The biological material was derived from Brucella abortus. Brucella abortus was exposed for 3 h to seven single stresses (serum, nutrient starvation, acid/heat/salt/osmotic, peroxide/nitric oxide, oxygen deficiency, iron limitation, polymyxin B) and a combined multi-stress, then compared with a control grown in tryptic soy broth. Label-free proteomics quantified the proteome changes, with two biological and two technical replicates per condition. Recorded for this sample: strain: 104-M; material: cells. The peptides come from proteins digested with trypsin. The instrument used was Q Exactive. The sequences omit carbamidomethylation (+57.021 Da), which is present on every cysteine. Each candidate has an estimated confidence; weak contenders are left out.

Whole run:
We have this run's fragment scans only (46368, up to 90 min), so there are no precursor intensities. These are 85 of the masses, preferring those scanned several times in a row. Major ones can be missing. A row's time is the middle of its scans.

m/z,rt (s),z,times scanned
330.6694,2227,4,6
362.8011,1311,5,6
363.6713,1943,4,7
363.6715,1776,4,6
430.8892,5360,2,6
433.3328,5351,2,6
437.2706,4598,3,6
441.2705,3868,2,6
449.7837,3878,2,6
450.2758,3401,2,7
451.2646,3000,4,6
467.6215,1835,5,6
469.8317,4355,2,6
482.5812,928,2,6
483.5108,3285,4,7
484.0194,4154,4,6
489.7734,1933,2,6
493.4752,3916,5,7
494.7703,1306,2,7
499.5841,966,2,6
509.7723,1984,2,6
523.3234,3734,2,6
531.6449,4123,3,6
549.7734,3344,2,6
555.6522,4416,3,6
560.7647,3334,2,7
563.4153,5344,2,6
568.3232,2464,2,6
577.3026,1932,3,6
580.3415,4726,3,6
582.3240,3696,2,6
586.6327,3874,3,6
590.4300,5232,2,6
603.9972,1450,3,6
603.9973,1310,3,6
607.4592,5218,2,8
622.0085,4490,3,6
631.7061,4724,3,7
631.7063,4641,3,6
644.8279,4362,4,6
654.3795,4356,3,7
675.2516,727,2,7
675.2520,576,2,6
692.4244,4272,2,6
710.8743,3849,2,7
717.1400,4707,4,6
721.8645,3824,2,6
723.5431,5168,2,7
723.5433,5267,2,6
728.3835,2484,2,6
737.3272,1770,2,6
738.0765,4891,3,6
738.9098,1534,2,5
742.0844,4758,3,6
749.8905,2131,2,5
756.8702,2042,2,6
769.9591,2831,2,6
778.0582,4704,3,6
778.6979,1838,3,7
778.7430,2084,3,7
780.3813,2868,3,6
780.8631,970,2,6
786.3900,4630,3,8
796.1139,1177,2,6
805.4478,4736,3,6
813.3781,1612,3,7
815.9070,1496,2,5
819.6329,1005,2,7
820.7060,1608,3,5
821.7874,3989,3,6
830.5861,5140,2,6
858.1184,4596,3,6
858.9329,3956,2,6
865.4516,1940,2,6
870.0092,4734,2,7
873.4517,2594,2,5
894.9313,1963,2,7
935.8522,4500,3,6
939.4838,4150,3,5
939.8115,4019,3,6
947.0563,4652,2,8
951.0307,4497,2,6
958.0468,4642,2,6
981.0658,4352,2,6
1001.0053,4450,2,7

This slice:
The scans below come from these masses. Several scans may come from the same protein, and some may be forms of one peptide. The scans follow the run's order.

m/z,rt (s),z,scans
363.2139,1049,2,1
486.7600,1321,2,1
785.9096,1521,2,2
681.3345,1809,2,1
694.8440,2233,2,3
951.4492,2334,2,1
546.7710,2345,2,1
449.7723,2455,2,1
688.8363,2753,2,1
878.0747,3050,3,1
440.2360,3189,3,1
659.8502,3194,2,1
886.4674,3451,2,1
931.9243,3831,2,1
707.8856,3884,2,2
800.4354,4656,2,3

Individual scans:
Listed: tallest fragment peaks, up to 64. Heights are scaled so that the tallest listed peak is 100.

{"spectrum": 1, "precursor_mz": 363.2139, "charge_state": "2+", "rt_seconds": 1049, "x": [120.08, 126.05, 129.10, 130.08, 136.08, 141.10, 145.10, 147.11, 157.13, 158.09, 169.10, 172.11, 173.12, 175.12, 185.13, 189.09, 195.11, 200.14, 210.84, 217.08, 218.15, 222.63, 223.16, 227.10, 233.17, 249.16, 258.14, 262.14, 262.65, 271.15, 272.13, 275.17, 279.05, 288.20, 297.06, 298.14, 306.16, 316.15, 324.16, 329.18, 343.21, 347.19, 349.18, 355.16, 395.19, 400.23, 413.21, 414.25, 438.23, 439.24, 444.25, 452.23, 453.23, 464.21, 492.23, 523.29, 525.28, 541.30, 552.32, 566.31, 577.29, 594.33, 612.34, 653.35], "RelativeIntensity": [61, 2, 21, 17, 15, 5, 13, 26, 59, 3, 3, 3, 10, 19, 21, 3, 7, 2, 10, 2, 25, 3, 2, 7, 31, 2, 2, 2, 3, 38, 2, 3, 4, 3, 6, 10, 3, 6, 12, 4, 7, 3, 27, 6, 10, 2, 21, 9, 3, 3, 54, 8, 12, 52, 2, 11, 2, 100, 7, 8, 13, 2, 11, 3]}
Labelled peaks: 129.10: y1-H2O, 141.10: int(AP-CO), 147.11: y1, 157.13: a2, 169.10: int(AP), 185.13: b2, 195.11: int(PP), 200.14: y2-H2O, 218.15: y2, 222.63: y4 2+, 227.10: int(PE), 271.15: y5 2+, 298.14: int(PEA), 324.16: int(PPE), 329.18: y3-H2O, 347.19: y3, 395.19: int(APPE), 444.25: y4, 523.29: y5-H2O, 541.30: y5, 594.33: y6-H2O, 612.34: y6
Putative peptide: IAPPEAK (confidence 0.99)
From: Uncharacterized protein (BruAb1_0901, Q57DL8)

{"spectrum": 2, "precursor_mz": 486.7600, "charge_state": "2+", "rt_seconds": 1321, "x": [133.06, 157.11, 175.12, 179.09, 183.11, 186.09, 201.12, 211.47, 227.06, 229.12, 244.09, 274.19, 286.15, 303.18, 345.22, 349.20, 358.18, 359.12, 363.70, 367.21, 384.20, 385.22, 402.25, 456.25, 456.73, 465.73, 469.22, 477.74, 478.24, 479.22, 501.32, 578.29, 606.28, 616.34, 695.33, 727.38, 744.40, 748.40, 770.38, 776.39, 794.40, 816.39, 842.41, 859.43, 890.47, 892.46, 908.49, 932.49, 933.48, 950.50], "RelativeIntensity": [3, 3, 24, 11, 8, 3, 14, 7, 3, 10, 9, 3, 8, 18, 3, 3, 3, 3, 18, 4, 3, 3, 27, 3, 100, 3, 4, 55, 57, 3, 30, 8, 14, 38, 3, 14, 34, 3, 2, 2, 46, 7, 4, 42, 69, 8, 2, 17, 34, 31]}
Labelled peaks: 157.11: y1-H2O, 175.12: y1, 201.12: a2, 229.12: b2, 244.09: int(DQ), 286.15: y2-NH3, 303.18: y2, 359.12: int(DQD), 363.70: y6-H2O 2+, 385.22: y3-NH3, 402.25: y3, 501.32: y4, 616.34: y5, 727.38: y6-NH3, 744.40: y6, 859.43: y7
Putative peptide: LDQDVVQR (confidence 0.99)
From: BrnA antitoxin family protein (BruAb1_0980, Q57DF1)

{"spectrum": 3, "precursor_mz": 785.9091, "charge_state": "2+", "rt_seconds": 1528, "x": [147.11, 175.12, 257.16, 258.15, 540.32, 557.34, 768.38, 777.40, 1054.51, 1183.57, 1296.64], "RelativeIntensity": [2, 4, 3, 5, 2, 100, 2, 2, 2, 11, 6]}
Labelled peaks: 147.11: y1, 257.16: y2-H2O, 258.15: y2-NH3, 777.40: precursor-NH3 2+, 1054.51: b9, 1183.57: b10, 1296.64: b11
Putative peptide: RPLTQEEEAEIQK (confidence 0.90)
From: BrnA antitoxin family protein (BruAb1_0980, Q57DF1)

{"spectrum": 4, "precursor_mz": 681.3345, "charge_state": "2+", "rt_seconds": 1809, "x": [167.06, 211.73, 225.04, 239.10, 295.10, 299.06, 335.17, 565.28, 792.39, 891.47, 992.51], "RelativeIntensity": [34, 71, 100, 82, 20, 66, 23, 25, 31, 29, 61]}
Labelled peaks: 335.17: y3, 565.28: y11 2+, 792.39: y8, 992.51: y10
Putative peptide: MTHTVGLGTEMGK (confidence 0.90)
From: Probable peptidoglycan glycosyltransferase FtsW (ftsW, Q57C77)

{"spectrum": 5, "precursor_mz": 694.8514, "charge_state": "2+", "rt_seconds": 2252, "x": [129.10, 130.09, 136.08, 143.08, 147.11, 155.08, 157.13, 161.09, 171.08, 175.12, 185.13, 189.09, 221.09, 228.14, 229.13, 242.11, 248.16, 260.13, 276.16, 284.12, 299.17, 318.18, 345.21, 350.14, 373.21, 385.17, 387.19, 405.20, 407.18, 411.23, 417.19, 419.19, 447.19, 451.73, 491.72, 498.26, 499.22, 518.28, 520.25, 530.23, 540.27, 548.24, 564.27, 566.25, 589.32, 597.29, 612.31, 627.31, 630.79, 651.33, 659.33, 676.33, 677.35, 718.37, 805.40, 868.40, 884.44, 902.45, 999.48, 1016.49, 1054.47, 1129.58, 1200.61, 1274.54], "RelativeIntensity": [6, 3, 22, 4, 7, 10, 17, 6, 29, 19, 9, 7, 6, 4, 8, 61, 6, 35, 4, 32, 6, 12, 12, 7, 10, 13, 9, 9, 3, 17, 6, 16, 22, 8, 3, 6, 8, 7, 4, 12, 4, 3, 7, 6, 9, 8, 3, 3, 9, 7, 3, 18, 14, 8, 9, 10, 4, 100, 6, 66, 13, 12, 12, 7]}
Labelled peaks: 129.10: y1-H2O, 130.09: y1-NH3, 147.11: y1, 157.13: int(AI-CO), 161.09: a2, 171.08: b2-H2O, 185.13: int(AI), 189.09: b2, 228.14: int(IN), 242.11: b3-H2O, 260.13: b3, 276.16: y2, 299.17: int(AIN), 345.21: a4, 373.21: b4, 385.17: int(PSEA), 387.19: y3-H2O, 405.20: y3, 451.73: y8 2+, 498.26: int(PSEAI), 518.28: y4, 589.32: y5, 718.37: y6, 805.40: y7, 884.44: y8-H2O, 902.45: y8, 999.48: y9-NH3, 1016.49: y9, 1129.58: y10, 1200.61: y11
Putative peptide: STAINPSEAIEEK (confidence 0.99)
From: Uncharacterized protein (BruAb1_0901, Q57DL8)

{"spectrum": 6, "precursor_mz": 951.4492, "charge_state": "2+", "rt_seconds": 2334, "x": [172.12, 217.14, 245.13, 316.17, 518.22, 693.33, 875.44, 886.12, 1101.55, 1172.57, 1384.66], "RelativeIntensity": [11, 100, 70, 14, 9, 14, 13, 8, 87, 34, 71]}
Labelled peaks: 217.14: a2, 245.13: b2, 316.17: b3, 518.22: b5, 875.44: y8, 1101.55: y10, 1172.57: y11, 1384.66: y13
Putative peptide: MIASDPDAPEATDEQLAK (confidence 0.90)
From: BrnA antitoxin family protein (BruAb1_0980, Q57DF1)

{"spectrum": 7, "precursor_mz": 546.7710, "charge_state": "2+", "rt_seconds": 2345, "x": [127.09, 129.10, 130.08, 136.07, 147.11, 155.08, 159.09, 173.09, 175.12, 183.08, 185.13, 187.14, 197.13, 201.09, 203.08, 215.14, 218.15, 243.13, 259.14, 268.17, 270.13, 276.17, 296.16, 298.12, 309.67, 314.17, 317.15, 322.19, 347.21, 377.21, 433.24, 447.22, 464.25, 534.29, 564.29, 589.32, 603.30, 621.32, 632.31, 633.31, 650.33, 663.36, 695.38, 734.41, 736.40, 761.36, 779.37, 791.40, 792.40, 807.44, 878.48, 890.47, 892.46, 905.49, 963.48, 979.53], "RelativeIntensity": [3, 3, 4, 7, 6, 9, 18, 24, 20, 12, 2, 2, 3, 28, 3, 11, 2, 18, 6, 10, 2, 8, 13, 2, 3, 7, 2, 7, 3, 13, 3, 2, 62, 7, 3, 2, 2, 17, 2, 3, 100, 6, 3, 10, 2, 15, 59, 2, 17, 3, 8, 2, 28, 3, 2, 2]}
Labelled peaks: 159.09: immonium W, 173.09: a2, 183.08: b2-H2O, 201.09: b2, 215.14: int(LE-CO), 243.13: int(LE), 259.14: y2-NH3, 276.17: y2, 296.16: b3-H2O, 314.17: b3, 317.15: y5-NH3 2+, 377.21: y3, 447.22: y4-NH3, 464.25: y4, 632.31: y5-H2O, 633.31: y5-NH3, 650.33: y5, 761.36: y6-H2O, 779.37: y6, 892.46: y7
Putative peptide: EALEWSTTR (confidence 0.99)
From: Uncharacterized protein (BruAb1_0901, Q57DL8)
Likely also present: ALHANGVEILSTGGTAK [z=3] - 147.11: y1, 185.13: b2, 218.15: y2, 322.19: b3, 433.24: y5, 534.29: y6, 564.29: b6, 621.32: y7, 663.36: b7, 734.41: y8, 792.40: b8, 905.49: b9

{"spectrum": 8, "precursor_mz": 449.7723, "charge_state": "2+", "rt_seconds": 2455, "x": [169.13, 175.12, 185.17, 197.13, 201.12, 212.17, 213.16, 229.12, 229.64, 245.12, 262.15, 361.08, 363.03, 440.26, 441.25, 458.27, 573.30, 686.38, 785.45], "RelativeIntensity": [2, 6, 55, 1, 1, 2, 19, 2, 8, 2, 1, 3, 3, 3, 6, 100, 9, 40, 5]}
Labelled peaks: 169.13: int(PV-CO), 175.12: y1, 185.17: a2, 197.13: int(PV), 201.12: int(LD-CO), 213.16: b2, 229.12: int(LD), 229.64: y4 2+, 245.12: y2-NH3, 262.15: y2, 440.26: y4-H2O, 441.25: y4-NH3, 458.27: y4, 573.30: y5, 686.38: y6, 785.45: y7
Putative peptide: LVLDPVSR (confidence 0.99)
From: Uncharacterized protein (BruAb1_0901, Q57DL8)

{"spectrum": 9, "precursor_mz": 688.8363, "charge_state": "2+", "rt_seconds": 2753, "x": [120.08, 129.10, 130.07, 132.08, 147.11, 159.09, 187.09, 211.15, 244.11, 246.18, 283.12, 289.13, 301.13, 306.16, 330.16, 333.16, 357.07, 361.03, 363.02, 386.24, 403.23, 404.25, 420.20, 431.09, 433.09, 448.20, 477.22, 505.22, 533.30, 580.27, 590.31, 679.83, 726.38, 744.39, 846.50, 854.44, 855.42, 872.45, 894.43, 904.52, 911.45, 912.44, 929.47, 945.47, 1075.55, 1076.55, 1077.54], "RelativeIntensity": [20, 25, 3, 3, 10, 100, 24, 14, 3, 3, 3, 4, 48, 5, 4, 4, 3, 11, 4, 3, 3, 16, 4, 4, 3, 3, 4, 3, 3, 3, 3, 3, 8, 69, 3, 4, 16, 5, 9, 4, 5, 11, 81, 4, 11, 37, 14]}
Labelled peaks: 120.08: immonium F, 129.10: y1-H2O, 147.11: y1, 159.09: immonium W, 244.11: int(GW), 246.18: y2, 283.12: b3-H2O, 301.13: b3, 333.16: int(FGQ), 386.24: y4-H2O, 404.25: y4, 420.20: a4, 448.20: b4, 477.22: a5, 505.22: b5, 533.30: y5, 590.31: y6, 679.83: precursor-H2O 2+, 726.38: y8-H2O, 744.39: y8, 854.44: y9-H2O, 855.42: y9-NH3, 872.45: y9, 911.45: y10-H2O, 912.44: y10-NH3, 929.47: y10, 1076.55: y11
Putative peptide: GGWFGQGPGEGTVK (confidence 0.99)
From: Probable peptidoglycan glycosyltransferase FtsW (ftsW, Q57C77)

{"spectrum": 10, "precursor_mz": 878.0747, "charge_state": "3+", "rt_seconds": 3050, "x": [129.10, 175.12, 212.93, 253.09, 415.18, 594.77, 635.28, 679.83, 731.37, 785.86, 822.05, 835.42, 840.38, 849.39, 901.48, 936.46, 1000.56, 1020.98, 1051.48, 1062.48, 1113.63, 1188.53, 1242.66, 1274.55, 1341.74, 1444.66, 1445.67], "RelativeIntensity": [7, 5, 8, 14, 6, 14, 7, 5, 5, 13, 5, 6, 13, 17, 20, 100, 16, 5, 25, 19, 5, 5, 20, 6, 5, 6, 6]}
Labelled peaks: none
Putative peptide: no reliable match

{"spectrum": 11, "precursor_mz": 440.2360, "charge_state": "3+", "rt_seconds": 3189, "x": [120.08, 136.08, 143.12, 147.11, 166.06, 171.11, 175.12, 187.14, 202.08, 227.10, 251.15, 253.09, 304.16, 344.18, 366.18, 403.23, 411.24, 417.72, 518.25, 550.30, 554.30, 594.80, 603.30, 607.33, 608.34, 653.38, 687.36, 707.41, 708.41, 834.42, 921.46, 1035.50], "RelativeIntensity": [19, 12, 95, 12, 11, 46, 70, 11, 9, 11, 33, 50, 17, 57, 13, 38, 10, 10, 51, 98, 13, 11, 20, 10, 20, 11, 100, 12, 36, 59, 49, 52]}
Labelled peaks: 120.08: immonium F, 143.12: a2, 171.11: b2, 175.12: y1, 202.08: int(NS), 304.16: y2, 344.18: y5 2+, 403.23: y3, 417.72: y6 2+, 518.25: y8 2+, 550.30: y4, 594.80: y10-NH3 2+, 603.30: y10 2+, 687.36: y5, 834.42: y6, 921.46: y7, 1035.50: y8
Putative peptide: IGLNSFHFVER (confidence 0.99)
From: Probable peptidoglycan glycosyltransferase FtsW (ftsW, Q57C77)

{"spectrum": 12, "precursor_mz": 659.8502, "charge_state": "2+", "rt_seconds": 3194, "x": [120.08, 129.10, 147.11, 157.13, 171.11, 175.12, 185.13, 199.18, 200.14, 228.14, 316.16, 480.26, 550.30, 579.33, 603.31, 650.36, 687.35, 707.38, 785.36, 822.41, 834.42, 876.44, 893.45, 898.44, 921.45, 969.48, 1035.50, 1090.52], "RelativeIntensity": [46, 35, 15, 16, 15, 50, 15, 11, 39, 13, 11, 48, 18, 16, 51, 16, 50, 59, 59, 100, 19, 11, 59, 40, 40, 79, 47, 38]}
Same neutral mass as scan 11, in a different charge state and at about the same time. The peaks in common include that scan's b2, y1, y4, y5, y6, y7, y8 and y10 2+.
Labelled peaks: 120.08: immonium F, 171.11: b2, 175.12: y1, 550.30: y4, 603.31: y10 2+, 687.35: y5, 834.42: y6, 921.45: y7, 1035.50: y8
Putative peptide: IGLNSFHFVER (confidence 0.99)
From: Probable peptidoglycan glycosyltransferase FtsW (ftsW, Q57C77)

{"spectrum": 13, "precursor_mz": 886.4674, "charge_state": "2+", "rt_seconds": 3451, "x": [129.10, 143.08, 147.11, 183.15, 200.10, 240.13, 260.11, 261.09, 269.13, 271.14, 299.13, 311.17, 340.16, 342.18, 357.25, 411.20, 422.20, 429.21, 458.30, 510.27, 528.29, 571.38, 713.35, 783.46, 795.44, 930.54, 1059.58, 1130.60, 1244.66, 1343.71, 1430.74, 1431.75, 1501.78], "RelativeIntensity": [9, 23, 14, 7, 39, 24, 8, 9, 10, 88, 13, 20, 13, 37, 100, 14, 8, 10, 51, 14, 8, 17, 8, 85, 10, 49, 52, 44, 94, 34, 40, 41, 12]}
Labelled peaks: 129.10: y1-H2O, 143.08: b2, 147.11: y1, 200.10: int(AQ), 271.14: b3, 342.18: b4, 357.25: y3, 411.20: b5-H2O, 429.21: b5, 458.30: y4, 510.27: b6-H2O, 528.29: b6, 571.38: y5, 713.35: b8, 783.46: y7, 930.54: y8, 1059.58: y9, 1130.60: y10, 1244.66: y11, 1343.71: y12, 1430.74: y13, 1431.75: y13 iso1, 1501.78: y14
Putative peptide: AAQASVNAEFPDITPLK (confidence 0.99)
From: Uncharacterized protein (BruAb1_0901, Q57DL8)

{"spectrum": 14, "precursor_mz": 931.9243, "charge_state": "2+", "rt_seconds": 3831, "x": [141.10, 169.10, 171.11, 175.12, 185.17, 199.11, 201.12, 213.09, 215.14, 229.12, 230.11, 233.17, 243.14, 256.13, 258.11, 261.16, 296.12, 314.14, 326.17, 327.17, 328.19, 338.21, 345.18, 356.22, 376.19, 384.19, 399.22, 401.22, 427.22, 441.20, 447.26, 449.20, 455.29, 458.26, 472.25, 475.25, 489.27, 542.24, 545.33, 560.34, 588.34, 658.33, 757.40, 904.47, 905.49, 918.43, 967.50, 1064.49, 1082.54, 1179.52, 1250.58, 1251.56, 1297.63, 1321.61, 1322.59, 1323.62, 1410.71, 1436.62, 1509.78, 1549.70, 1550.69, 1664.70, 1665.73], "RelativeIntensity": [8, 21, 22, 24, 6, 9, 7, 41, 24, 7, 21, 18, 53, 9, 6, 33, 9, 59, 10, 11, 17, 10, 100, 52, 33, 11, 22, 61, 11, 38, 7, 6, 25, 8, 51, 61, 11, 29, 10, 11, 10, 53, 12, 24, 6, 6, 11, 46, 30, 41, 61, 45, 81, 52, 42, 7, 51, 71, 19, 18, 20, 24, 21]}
Labelled peaks: 171.11: a2, 175.12: y1, 199.11: b2, 258.11: int(DAA), 296.12: b3-H2O, 314.14: b3, 326.17: int(PDL), 384.19: y3-NH3, 399.22: a4, 401.22: y3, 427.22: b4, 441.20: int(PDLD), 472.25: y4, 542.24: b5, 658.33: y5, 757.40: y6, 904.47: y7, 1064.49: y8, 1179.52: y9, 1250.58: y10, 1321.61: y11, 1436.62: y12, 1549.70: y13
Putative peptide: TPDLDAADCFVWAPER (confidence 0.99)
From: Uncharacterized protein (BruAb1_0901, Q57DL8)

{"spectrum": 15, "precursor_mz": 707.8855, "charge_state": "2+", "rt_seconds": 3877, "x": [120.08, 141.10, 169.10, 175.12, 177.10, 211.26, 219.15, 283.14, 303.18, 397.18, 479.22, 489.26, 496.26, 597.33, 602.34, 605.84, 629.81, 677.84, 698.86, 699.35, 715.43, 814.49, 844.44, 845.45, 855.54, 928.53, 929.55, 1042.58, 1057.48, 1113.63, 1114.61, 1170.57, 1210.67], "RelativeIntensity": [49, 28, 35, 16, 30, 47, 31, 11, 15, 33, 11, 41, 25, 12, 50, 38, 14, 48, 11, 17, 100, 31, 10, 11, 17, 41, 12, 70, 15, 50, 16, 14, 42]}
Labelled peaks: 120.08: immonium F, 141.10: int(PA-CO), 169.10: int(PA), 175.12: y1, 177.10: a2, 283.14: int(PAN), 303.18: y3, 397.18: int(PANN), 489.26: y4, 496.26: int(PANNV), 597.33: y11-NH3 2+, 602.34: y5, 605.84: y11 2+, 715.43: y6, 814.49: y7, 928.53: y8, 1042.58: y9, 1113.63: y10, 1210.67: y11
Putative peptide: GFPANNVLLWGAR (confidence 0.99)
From: Uncharacterized protein (BruAb1_0901, Q57DL8)

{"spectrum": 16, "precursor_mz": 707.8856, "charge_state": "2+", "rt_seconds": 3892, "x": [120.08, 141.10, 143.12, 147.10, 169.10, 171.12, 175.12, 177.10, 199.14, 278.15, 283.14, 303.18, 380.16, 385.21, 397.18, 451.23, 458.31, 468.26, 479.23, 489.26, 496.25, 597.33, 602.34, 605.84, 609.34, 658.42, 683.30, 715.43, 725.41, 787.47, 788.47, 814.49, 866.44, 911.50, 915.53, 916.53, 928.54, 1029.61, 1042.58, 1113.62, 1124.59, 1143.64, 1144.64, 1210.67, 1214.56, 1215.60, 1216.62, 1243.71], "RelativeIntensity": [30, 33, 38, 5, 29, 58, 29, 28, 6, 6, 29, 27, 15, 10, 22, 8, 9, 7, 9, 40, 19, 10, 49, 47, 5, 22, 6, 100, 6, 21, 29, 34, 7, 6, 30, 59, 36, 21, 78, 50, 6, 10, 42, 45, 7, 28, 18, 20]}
Same precursor as scan 15 and at about the same time. Recurring here: that scan's y5, y6, y7, y8, y9, y10, y11 and y11 2+.
Labelled peaks: 120.08: immonium F, 141.10: int(PA-CO), 169.10: int(PA), 175.12: y1, 177.10: a2, 283.14: int(PAN), 303.18: y3, 397.18: int(PANN), 489.26: y4, 496.25: int(PANNV), 597.33: y11-NH3 2+, 602.34: y5, 605.84: y11 2+, 609.34: int(PANNVL), 715.43: y6, 814.49: y7, 911.50: y8-NH3, 928.54: y8, 1042.58: y9, 1113.62: y10, 1210.67: y11
Putative peptide: GFPANNVLLWGAR (confidence 0.99)
From: Uncharacterized protein (BruAb1_0901, Q57DL8)
Likely also present: AVVDIQESLAVLR [z=2] - 385.21: b4, 458.31: y4, 658.42: y6, 787.47: y7, 915.53: y8, 1143.64: y10

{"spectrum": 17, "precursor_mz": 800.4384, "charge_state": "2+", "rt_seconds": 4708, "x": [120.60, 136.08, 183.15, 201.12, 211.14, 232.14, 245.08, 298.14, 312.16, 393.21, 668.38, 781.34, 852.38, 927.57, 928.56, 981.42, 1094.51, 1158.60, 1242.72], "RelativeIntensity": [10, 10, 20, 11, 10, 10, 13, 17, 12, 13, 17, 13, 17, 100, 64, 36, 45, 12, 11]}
Labelled peaks: 245.08: b2, 668.38: int(PVLMNL), 927.57: y8, 1242.72: y11
Putative peptide: EDIDSLPVLMNLIK (confidence 0.60)
From: Uncharacterized protein (BruAb1_0901, Q57DL8), if the peptide is right

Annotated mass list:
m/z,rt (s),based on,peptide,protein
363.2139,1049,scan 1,IAPPEAK,Uncharacterized protein (Q57DL8)
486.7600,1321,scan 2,LDQDVVQR,BrnA antitoxin family protein (Q57DF1)
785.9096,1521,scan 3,RPLTQEEEAEIQK,BrnA antitoxin family protein (Q57DF1)
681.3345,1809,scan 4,MTHTVGLGTEMGK,ftsW
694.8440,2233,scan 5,STAINPSEAIEEK,Uncharacterized protein (Q57DL8)
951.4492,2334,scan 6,MIASDPDAPEATDEQLAK,BrnA antitoxin family protein (Q57DF1)
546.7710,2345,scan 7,EALEWSTTR,Uncharacterized protein (Q57DL8)
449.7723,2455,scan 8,LVLDPVSR,Uncharacterized protein (Q57DL8)
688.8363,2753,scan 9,GGWFGQGPGEGTVK,ftsW
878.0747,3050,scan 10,unassigned,-
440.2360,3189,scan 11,IGLNSFHFVER,ftsW
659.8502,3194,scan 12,IGLNSFHFVER,ftsW
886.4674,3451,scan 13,AAQASVNAEFPDITPLK,Uncharacterized protein (Q57DL8)
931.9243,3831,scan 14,TPDLDAADCFVWAPER,Uncharacterized protein (Q57DL8)
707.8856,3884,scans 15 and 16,GFPANNVLLWGAR,Uncharacterized protein (Q57DL8)
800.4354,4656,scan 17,EDIDSLPVLMNLIK (uncertain),"Uncharacterized protein (Q57DL8), if the peptide is right"

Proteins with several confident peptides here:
- Scans 1, 5, 7, 8, 13, 14, 15 and 16: 7 peptides of Uncharacterized protein (BruAb1_0901, Q57DL8). These scans cover residues 21-51, 80-92, 102-118, 200-212 and 256-264 of its 288 residues. Scan 17 may belong here too.
- Scans 2, 3 and 6: 3 peptides of BrnA antitoxin family protein (BruAb1_0980, Q57DF1). These scans cover residues 9-39 and 75-82 of its 104 residues.
- Scans 4, 9, 11 and 12: 3 peptides of Probable peptidoglycan glycosyltransferase FtsW (ftsW, Q57C77). These scans cover residues 47-57, 241-254 and 369-381 of its 385 residues.